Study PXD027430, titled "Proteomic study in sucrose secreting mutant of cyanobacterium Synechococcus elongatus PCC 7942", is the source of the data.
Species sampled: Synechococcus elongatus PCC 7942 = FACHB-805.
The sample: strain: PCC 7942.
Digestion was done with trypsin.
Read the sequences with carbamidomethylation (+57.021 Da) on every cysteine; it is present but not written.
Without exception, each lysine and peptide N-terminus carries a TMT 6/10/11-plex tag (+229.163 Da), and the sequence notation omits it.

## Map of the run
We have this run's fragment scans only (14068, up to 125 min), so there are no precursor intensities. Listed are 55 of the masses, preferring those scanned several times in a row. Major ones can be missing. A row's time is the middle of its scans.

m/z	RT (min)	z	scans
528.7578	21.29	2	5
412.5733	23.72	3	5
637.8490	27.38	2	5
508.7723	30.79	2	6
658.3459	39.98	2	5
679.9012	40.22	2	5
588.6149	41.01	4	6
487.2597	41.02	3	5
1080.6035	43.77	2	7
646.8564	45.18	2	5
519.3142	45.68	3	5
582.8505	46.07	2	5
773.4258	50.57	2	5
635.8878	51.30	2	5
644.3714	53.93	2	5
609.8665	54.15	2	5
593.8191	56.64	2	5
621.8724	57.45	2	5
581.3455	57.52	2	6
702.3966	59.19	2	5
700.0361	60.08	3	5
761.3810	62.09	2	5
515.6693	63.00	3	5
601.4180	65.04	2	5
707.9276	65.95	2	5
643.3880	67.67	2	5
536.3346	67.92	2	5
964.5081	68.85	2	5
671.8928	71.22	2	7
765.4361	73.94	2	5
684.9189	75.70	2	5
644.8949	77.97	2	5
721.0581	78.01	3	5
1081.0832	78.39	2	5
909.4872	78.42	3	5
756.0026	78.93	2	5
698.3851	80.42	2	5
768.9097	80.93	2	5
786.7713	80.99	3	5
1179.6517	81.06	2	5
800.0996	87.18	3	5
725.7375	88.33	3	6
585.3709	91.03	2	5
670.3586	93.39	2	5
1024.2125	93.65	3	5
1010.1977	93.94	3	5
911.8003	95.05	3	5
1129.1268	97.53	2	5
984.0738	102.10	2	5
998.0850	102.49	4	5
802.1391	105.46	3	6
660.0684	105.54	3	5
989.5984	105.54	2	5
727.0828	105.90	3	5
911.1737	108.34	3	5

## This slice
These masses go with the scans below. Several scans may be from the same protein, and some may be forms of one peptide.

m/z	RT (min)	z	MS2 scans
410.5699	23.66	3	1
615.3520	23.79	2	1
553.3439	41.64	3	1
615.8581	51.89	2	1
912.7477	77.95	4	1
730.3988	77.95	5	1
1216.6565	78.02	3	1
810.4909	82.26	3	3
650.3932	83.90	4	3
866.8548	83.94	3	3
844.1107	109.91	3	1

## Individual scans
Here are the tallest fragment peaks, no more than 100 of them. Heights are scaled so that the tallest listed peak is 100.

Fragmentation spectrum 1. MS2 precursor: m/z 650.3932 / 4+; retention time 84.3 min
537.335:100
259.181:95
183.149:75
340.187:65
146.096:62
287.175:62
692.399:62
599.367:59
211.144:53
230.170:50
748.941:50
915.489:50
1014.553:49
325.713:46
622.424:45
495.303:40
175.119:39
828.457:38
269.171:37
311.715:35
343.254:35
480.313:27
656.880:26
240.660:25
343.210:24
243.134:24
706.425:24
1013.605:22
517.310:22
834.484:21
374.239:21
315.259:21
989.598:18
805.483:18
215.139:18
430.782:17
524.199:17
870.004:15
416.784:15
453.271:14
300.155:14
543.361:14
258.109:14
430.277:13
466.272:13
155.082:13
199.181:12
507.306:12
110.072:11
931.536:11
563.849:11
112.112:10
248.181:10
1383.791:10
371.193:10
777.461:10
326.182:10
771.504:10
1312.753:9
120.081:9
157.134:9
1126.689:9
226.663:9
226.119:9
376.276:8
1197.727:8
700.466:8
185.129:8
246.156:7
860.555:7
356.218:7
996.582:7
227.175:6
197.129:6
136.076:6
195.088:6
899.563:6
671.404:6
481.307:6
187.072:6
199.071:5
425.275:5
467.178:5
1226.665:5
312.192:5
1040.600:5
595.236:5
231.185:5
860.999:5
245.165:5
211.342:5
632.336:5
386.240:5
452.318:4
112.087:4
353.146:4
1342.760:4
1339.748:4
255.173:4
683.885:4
Ions assigned: 537.335 b3, 183.149 internal LP-CO, 340.187 internal PLE, 692.399 y11²⁺, 599.367 y9²⁺, 211.144 internal LP, 230.170 intact tag, 748.941 y12²⁺, 325.713 b4²⁺, 495.303 b7²⁺, 175.119 y1, 269.171 b3²⁺, 343.254 b1, 480.313 b2, 656.880 y10²⁺, 240.660 b2²⁺, 343.210 y3, 243.134 internal LE, 1013.605 y7, 374.239 b5²⁺, 315.259 a1, 989.598 b7, 805.483 y13²⁺, 215.139 internal LE-CO, 430.782 b6²⁺, 870.004 y14²⁺, 453.271 internal LPLE, 300.155 internal IAD, 258.109 internal ADA, 199.181 internal II-CO, 507.306 y7²⁺, 110.072 imm(H), 563.849 y8²⁺, 1383.791 y11, 371.193 internal IADA, 326.182 y3-NH3, 771.504 y5, 1312.753 y10, 157.134 internal IA-CO, 1126.689 y8, 1197.727 y9, 700.466 y4, 185.129 internal IA, 246.156 y2, 860.555 b6, 356.218 internal LEI, 996.582 y7-NH3, 227.175 internal II, 195.088 internal HG, 899.563 y6, 671.404 internal NQAK, 187.072 internal AD, 860.999 y14-H2O²⁺, 452.318 a2, 112.087 imm(R-NH3), 683.885 y11-NH3²⁺
Match: IHGLPLEIIADAINQAKPAR
Confidence in the match: high
Next best: none found
Protein: Polyribonucleotide nucleotidyltransferase (pnp, Q31KE9)

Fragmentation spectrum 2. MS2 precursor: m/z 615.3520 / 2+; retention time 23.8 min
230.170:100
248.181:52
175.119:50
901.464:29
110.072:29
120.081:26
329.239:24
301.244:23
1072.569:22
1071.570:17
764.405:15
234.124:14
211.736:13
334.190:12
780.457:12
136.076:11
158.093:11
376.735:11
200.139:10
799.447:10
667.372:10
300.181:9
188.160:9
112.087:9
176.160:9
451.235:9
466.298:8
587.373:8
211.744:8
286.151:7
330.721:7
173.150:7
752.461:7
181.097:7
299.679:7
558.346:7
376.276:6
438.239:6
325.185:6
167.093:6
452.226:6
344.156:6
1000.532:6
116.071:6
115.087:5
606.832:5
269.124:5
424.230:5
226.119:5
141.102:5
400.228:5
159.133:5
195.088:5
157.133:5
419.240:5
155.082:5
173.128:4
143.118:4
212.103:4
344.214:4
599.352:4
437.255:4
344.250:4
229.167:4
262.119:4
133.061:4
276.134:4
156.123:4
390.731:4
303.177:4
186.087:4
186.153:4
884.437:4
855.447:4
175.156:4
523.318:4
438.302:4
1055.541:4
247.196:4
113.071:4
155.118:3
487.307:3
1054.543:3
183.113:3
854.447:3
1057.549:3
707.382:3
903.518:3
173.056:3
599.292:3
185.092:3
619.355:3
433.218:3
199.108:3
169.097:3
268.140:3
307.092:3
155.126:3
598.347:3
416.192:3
Ions assigned: 230.170 intact tag, 175.119 y1, 901.464 y8, 110.072 imm(H), 120.081 imm(F), 329.239 b1, 301.244 a1, 764.405 y7, 334.190 b5²⁺, 780.457 b6, 158.093 y1-NH3, 667.372 b5, 112.087 imm(R-NH3), 451.235 y8²⁺, 466.298 b2, 286.151 y2-NH3, 752.461 a6, 325.185 b5-H2O²⁺, 606.832 parent-NH3²⁺, 390.731 b6²⁺, 303.177 y2, 884.437 y8-NH3, 523.318 b3, 438.302 a2, 707.382 y6, 433.218 y3-NH3
Match: VHGSGLFQR
Confidence in the match: high
Next best: none found
Protein: Polyribonucleotide nucleotidyltransferase (pnp, Q31KE9)

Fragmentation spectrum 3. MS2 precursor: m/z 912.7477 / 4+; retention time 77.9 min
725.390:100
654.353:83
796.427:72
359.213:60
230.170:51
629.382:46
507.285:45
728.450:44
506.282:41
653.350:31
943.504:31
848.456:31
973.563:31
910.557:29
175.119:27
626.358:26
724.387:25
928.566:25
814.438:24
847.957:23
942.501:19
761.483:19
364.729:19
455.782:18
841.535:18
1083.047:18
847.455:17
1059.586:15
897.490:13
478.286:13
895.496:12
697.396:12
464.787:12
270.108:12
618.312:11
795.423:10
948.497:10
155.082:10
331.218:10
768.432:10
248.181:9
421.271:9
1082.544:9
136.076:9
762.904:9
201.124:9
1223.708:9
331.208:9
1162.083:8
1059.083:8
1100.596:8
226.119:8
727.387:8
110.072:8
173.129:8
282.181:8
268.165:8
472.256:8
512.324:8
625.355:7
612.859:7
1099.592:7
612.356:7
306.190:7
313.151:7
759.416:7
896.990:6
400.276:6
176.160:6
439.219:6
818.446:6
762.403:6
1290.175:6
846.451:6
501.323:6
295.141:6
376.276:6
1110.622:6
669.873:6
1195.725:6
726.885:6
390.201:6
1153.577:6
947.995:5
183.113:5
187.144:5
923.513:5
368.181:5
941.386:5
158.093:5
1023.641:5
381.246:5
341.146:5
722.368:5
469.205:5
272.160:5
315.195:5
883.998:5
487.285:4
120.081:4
Ions assigned: 230.170 intact tag, 629.382 b4, 728.450 b5, 973.563 y6, 910.557 b7-H2O, 175.119 y1, 928.566 b7, 761.483 y4, 841.535 b6, 1083.047 y17²⁺+i, 270.108 internal PGD, 948.497 y14²⁺+i, 1082.544 y17²⁺, 1223.708 y8, 727.387 y10²⁺, 110.072 imm(H), 612.859 y8²⁺+i, 612.356 y8²⁺, 313.151 internal GTPG, 400.276 b2, 501.323 b3, 1110.622 y7, 669.873 y9²⁺, 1195.725 b10-H2O, 947.995 y14²⁺, 158.093 y1-NH3, 1023.641 b8-H2O, 381.246 y4²⁺, 341.146 internal PGDA, 469.205 internal PGDAQ, 272.160 internal SIA, 487.285 y6²⁺
Match: GLTQVLSIATLGTPGDAQELDDLHPDTQKR
Confidence in the match: high
Next best: none found
Protein: Polyribonucleotide nucleotidyltransferase (pnp, Q31KE9)

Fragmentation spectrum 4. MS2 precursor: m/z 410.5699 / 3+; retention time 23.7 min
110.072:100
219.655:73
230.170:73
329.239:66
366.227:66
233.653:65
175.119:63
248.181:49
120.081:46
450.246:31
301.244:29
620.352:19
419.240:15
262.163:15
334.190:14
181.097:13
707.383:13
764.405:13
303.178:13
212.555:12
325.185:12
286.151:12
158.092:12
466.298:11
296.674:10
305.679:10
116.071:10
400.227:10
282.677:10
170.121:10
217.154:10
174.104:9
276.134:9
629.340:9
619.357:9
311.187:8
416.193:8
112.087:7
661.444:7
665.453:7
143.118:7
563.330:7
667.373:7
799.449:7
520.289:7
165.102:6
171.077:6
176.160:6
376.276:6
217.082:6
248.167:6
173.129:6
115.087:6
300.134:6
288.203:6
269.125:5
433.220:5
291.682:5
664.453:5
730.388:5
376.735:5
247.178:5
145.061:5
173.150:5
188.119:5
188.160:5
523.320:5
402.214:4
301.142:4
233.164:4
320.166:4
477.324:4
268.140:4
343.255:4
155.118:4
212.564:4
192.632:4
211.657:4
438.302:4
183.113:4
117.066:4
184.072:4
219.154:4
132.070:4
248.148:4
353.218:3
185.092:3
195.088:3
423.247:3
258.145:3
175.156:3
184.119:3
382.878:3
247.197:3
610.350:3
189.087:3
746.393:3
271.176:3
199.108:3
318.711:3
The same neutral mass as scan 2, in a different charge state and at about the same time. Recurring here: that scan's b2, b3, b5, b5²⁺, y1, y2, y6 and y7.
Ions assigned: 110.072 imm(H), 230.170 intact tag, 329.239 b1, 233.653 b2²⁺, 175.119 y1, 120.081 imm(F), 450.246 y3, 301.244 a1, 620.352 y5, 262.163 b3²⁺, 334.190 b5²⁺, 707.383 y6, 764.405 y7, 303.178 y2, 325.185 b5-H2O²⁺, 286.151 y2-NH3, 158.092 y1-NH3, 466.298 b2, 296.674 b4-H2O²⁺, 305.679 b4²⁺, 276.134 internal FQ, 112.087 imm(R-NH3), 563.330 y4, 667.373 b5, 433.220 y3-NH3, 145.061 internal GS, 523.320 b3, 438.302 a2, 117.066 internal GS-CO, 195.088 internal HG, 258.145 internal SGL, 610.350 b4, 746.393 y7-H2O
Match: VHGSGLFQR
Confidence in the match: high
Next best: none found
Protein: Polyribonucleotide nucleotidyltransferase (pnp, Q31KE9)

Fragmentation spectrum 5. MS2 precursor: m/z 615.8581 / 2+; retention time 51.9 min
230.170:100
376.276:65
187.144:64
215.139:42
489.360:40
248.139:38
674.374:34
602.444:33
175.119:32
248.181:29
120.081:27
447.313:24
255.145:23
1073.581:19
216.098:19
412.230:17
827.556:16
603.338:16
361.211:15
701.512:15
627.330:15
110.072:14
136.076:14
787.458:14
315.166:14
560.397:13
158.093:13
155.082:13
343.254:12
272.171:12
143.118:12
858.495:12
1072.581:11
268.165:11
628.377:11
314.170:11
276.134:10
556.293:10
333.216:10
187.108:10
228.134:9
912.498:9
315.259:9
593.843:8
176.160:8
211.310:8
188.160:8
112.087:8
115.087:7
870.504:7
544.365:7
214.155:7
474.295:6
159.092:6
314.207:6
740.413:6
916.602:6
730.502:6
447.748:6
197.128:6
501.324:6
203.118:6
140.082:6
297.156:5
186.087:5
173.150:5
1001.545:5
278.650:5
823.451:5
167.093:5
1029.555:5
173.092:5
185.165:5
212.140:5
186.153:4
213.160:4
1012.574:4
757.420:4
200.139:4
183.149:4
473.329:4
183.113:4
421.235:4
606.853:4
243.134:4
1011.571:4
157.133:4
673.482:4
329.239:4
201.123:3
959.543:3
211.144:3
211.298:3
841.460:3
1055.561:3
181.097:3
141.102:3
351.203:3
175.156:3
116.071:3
Ions assigned: 230.170 intact tag, 674.374 b4, 175.119 y1, 255.145 y2-NH3, 603.338 b3, 361.211 b1, 787.458 b5, 158.093 y1-NH3, 272.171 y2, 858.495 b6, 628.377 y6, 333.216 a1, 112.087 imm(R-NH3), 870.504 y8, 474.295 b2, 757.420 y7, 606.853 parent-H2O²⁺, 959.543 b7
Match: MLEAIATPR
Confidence in the match: high
Next best: none found
Protein: Polyribonucleotide nucleotidyltransferase (pnp, Q31KE9)

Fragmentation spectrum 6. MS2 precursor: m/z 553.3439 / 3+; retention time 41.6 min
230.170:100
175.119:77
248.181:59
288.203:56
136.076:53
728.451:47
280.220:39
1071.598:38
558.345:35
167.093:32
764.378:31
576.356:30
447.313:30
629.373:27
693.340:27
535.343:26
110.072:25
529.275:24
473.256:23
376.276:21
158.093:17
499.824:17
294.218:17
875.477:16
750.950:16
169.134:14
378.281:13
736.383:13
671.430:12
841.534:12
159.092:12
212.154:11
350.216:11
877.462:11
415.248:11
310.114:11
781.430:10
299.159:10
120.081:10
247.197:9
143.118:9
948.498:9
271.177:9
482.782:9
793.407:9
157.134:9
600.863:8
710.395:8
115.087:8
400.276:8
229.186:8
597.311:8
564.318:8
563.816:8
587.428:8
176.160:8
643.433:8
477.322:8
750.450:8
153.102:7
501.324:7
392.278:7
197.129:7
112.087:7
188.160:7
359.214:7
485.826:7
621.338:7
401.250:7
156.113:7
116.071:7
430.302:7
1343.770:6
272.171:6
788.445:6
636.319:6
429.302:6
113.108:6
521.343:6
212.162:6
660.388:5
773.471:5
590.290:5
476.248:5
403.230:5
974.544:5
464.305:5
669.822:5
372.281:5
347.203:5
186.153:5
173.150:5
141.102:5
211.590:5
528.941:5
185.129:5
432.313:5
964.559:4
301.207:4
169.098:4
Ions assigned: 230.170 intact tag, 175.119 y1, 288.203 y2, 1071.598 y11, 629.373 b9²⁺, 535.343 b7²⁺, 158.093 y1-NH3, 499.824 b6²⁺, 294.218 b1²⁺, 875.477 y9, 271.177 y2-NH3, 600.863 b8²⁺, 587.428 b1, 392.278 b3²⁺, 112.087 imm(R-NH3), 788.445 y8, 660.388 y6, 974.544 y10, 464.305 b5²⁺
Match: KPVSGAAMGLIR
Confidence in the match: high
Next best: none found
Protein: Polyribonucleotide nucleotidyltransferase (pnp, Q31KE9)

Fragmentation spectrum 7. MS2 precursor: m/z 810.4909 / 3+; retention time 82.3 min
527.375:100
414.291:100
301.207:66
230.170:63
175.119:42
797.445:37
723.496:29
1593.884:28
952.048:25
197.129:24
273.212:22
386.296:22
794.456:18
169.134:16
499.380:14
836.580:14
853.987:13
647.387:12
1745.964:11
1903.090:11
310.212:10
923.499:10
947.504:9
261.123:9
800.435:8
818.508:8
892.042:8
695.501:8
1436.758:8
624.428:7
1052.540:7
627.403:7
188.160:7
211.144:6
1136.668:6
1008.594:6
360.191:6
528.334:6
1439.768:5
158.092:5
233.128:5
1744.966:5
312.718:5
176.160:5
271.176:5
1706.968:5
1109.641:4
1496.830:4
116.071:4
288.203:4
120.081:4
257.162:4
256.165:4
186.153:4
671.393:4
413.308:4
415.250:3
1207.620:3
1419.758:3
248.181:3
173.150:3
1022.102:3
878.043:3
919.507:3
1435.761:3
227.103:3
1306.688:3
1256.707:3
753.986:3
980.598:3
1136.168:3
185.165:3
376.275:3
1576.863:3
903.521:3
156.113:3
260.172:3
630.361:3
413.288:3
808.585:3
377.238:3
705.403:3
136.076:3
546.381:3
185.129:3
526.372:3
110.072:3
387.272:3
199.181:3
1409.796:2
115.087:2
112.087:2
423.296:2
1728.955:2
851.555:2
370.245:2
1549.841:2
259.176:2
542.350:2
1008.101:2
Ions assigned: 527.375 b3, 414.291 b2, 301.207 b1, 230.170 intact tag, 175.119 y1, 797.445 y11²⁺, 723.496 b5, 1593.884 y11, 952.048 y14²⁺, 197.129 internal PV, 273.212 a1, 386.296 a2, 794.456 y6, 169.134 internal PV-CO, 499.380 a3, 836.580 b6, 853.987 y12²⁺, 647.387 y5, 1903.090 y14, 310.212 internal LPV, 923.499 y7, 947.504 internal PSKEEF, 261.123 internal PY, 800.435 internal PSKEE, 818.508 b11²⁺, 892.042 b12²⁺, 695.501 a5, 624.428 b4, 1052.540 y8, 211.144 internal LP, 1008.594 y15²⁺, 360.191 internal PYV, 158.092 y1-NH3, 233.128 internal PY-CO, 271.176 y2-NH3, 1706.968 y12, 1496.830 y10, 288.203 y2, 120.081 imm(F), 671.393 internal PSKE, 1022.102 b14²⁺, 753.986 b10²⁺, 1576.863 y11-NH3, 903.521 y13²⁺, 630.361 y5-NH3, 808.585 a6, 705.403 y9²⁺, 136.076 imm(Y), 387.272 y3, 1409.796 y9, 112.087 imm(R-NH3), 423.296 internal LLPV, 851.555 internal PVLPSK, 370.245 y3-NH3, 542.350 internal PSK
Match: ALLPVLPSKEEFPYVIR
Confidence in the match: high
Next best: none found
Protein: Polyribonucleotide nucleotidyltransferase (pnp, Q31KE9)

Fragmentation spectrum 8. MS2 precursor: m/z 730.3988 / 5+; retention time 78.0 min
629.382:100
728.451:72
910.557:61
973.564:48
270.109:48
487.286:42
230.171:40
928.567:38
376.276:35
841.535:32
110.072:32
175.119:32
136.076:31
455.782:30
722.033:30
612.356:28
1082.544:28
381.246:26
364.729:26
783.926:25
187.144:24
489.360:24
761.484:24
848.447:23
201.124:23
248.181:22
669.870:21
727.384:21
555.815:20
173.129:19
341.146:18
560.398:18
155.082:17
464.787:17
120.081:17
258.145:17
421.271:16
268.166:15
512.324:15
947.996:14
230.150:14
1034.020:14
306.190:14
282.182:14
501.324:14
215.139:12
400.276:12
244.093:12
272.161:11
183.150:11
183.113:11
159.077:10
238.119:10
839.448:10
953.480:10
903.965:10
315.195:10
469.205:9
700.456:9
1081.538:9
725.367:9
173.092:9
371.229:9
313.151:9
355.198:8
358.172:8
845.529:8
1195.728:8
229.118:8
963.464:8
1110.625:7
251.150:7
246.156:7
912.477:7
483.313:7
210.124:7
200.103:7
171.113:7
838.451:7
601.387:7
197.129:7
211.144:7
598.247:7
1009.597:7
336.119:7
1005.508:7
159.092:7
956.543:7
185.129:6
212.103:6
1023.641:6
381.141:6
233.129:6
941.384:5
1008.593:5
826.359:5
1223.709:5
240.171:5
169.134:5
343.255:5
The same neutral mass as scan 3, at another charge and at about the same time. The peaks in common include that scan's y6²⁺, y7, y8, y8²⁺, y9²⁺, y10²⁺, y14²⁺ and y17²⁺.
Ions assigned: 629.382 b4, 728.451 b5, 910.557 b7-H2O, 973.564 y6, 270.109 internal PGD, 487.286 y6²⁺, 230.171 intact tag, 928.567 b7, 841.535 b6, 110.072 imm(H), 175.119 y1, 722.033 y17³⁺, 612.356 y8²⁺, 1082.544 y17²⁺, 381.246 y4²⁺, 783.926 y11²⁺, 187.144 internal LT-CO, 761.484 y4, 848.447 y12²⁺, 201.124 internal LS, 669.870 y9²⁺, 727.384 y10²⁺, 555.815 y7²⁺, 173.129 internal LS-CO, 341.146 internal PGDA, 155.082 internal PG, 947.996 y14²⁺, 1034.020 y16²⁺, 501.324 b3, 215.139 internal LT, 400.276 b2, 244.093 internal GDA, 272.161 internal SIA, 183.113 internal LS-H2O, 159.077 internal GT, 839.448 y12-H2O²⁺, 903.965 y13-NH3²⁺, 469.205 internal PGDAQ, 700.456 a5, 173.092 internal AT, 313.151 internal GTPG, 1195.728 b10-H2O, 229.118 internal LD, 1110.625 y7, 251.150 internal LH, 912.477 y13²⁺, 483.313 b3-H2O, 200.103 internal AQ, 171.113 internal LG, 601.387 a4, 197.129 internal LT-H2O, 598.247 internal PGDAQE, 1005.508 y15²⁺, 956.543 y6-NH3, 185.129 internal IA, 1023.641 b8-H2O, 1223.709 y8
Match: GLTQVLSIATLGTPGDAQELDDLHPDTQKR
Confidence in the match: high
Next best: none found
Protein: Polyribonucleotide nucleotidyltransferase (pnp, Q31KE9)

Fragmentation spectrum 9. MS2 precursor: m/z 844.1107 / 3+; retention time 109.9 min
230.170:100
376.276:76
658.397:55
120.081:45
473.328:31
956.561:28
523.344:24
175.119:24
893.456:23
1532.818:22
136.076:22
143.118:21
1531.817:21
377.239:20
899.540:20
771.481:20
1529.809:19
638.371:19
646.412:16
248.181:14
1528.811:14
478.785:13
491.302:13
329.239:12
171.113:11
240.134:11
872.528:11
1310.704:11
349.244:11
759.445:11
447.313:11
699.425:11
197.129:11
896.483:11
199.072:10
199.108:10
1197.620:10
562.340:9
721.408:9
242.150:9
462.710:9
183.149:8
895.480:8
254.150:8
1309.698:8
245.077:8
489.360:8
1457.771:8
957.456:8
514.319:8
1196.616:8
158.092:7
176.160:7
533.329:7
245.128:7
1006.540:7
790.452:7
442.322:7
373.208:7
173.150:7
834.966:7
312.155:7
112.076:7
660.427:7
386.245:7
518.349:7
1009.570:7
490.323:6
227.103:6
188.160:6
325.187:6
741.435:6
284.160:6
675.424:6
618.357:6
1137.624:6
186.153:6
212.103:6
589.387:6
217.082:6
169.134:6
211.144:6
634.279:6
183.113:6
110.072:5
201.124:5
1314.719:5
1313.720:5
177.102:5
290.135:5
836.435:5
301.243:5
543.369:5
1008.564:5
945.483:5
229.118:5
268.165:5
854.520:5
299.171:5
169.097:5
Ions assigned: 230.170 intact tag, 376.276 y1, 658.397 b4, 120.081 imm(F), 956.561 b7, 523.344 y2, 893.456 y6-CH4SO, 899.540 b6, 771.481 b5, 638.371 y3, 329.239 b1, 721.408 y4-CH4SO, 957.456 y6, 1006.540 y7-CH4SO, 442.322 b2, 1314.719 b10+i, 1313.720 b10, 836.435 y5-CH4SO, 301.243 a1, 543.369 b3, 299.171 internal IQG
Match: VLTDIQGIEDFLGDM(ox)DFK
Confidence in the match: high
Next best: none found
Protein: Polyribonucleotide nucleotidyltransferase (pnp, Q31KE9)

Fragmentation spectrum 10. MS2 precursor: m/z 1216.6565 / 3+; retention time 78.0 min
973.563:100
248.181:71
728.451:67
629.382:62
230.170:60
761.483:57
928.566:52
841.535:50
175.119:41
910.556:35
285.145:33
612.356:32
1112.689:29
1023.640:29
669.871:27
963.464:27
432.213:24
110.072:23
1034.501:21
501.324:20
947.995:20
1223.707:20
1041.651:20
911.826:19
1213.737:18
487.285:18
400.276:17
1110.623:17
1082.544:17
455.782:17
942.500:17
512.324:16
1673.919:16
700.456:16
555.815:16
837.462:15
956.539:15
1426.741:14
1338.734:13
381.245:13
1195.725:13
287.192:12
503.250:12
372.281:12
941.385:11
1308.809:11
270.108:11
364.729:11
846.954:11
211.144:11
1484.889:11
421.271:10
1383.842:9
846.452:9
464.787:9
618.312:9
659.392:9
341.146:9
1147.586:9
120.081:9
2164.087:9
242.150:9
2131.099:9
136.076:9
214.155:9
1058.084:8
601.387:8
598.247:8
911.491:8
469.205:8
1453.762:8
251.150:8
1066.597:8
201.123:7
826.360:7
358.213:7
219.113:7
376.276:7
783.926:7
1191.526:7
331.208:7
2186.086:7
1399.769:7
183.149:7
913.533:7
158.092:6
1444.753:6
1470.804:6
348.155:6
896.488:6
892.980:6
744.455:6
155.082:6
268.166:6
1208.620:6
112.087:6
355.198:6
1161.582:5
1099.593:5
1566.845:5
Same neutral mass as scan 8, in a different charge state and at about the same time. Shared peaks include that scan's y7, y7²⁺, y8, y8²⁺, y9²⁺, y11²⁺, y14²⁺ and y17²⁺.
Ions assigned: 973.563 y6, 728.451 b5, 629.382 b4, 230.170 intact tag, 761.483 y4, 928.566 b7, 841.535 b6, 175.119 y1, 910.556 b7-H2O, 612.356 y8²⁺, 1112.689 b9, 1023.640 b8-H2O, 669.871 y9²⁺, 110.072 imm(H), 501.324 b3, 947.995 y14²⁺, 1223.707 y8, 1041.651 b8, 1213.737 b10, 487.285 y6²⁺, 400.276 b2, 1110.623 y7, 1082.544 y17²⁺, 700.456 a5, 555.815 y7²⁺, 956.539 y6-NH3, 1338.734 y9, 381.245 y4²⁺, 1195.725 b10-H2O, 287.192 b1, 372.281 a2, 1308.809 b11-H2O, 270.108 internal PGD, 1484.889 b13, 1383.842 b12, 341.146 internal PGDA, 2164.087 y17, 601.387 a4, 598.247 internal PGDAQE, 469.205 internal PGDAQ, 1453.762 y10, 251.150 internal LH, 201.123 internal LS, 783.926 y11²⁺, 158.092 y1-NH3, 744.455 y4-NH3, 155.082 internal PG, 112.087 imm(R-NH3), 1161.582 y19²⁺, 1566.845 y11
Match: GLTQVLSIATLGTPGDAQELDDLHPDTQKR
Confidence in the match: high
Next best: none found
Protein: Polyribonucleotide nucleotidyltransferase (pnp, Q31KE9)

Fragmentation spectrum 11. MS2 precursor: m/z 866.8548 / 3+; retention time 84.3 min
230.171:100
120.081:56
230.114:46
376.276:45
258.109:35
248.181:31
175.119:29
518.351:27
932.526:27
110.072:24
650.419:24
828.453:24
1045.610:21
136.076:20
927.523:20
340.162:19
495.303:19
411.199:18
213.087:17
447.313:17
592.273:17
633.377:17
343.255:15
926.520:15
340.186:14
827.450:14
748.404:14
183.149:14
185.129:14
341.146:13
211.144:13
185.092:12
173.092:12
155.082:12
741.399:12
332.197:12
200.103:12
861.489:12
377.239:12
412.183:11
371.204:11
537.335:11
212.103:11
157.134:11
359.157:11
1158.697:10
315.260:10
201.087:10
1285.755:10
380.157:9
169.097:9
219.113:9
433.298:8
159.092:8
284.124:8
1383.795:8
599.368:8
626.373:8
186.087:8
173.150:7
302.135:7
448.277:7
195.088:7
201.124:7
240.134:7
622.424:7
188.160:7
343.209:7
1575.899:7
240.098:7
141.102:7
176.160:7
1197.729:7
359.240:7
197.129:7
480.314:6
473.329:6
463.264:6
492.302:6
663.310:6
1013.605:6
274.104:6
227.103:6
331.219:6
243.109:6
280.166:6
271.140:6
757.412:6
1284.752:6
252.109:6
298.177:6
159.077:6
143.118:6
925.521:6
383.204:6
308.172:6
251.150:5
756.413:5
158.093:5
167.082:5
The same neutral mass as scan 1, at another charge and at about the same time. Shared peaks include that scan's b3, b7²⁺, y1, y3, y7, y9, y9²⁺ and y11.
Ions assigned: 230.171 intact tag, 175.119 y1, 110.072 imm(H), 650.419 b4, 495.303 b7²⁺, 343.255 b1, 861.489 y14-NH3²⁺, 537.335 b3, 315.260 a1, 1383.795 y11, 599.368 y9²⁺, 622.424 a4, 343.209 y3, 1197.729 y9, 480.314 b2, 1013.605 y7, 158.093 y1-NH3
Match: IHGLPLEIIADAINQAKPAR
Confidence in the match: fairly high
Next best: none found
Protein: Polyribonucleotide nucleotidyltransferase (pnp, Q31KE9)

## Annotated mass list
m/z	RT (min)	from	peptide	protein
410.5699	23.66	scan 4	VHGSGLFQR	pnp
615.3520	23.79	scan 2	VHGSGLFQR	pnp
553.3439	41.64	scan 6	KPVSGAAMGLIR	pnp
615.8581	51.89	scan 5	MLEAIATPR	pnp
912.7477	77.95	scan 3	GLTQVLSIATLGTPGDAQELDDLHPDTQKR	pnp
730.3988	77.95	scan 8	GLTQVLSIATLGTPGDAQELDDLHPDTQKR	pnp
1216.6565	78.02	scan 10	GLTQVLSIATLGTPGDAQELDDLHPDTQKR	pnp
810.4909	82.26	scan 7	ALLPVLPSKEEFPYVIR	pnp
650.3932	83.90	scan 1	IHGLPLEIIADAINQAKPAR	pnp
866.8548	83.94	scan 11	IHGLPLEIIADAINQAKPAR	pnp
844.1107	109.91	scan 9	VLTDIQGIEDFLGDM(ox)DFK	pnp

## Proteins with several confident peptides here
- Scans 1, 2, 3, 4, 5, 6, 7, 8, 9, 10 and 11: 7 peptides of Polyribonucleotide nucleotidyltransferase (pnp, Q31KE9). These scans cover residues 346-384, 419-435, 468-479, 486-503, 520-539 and 546-554 of its 716 residues.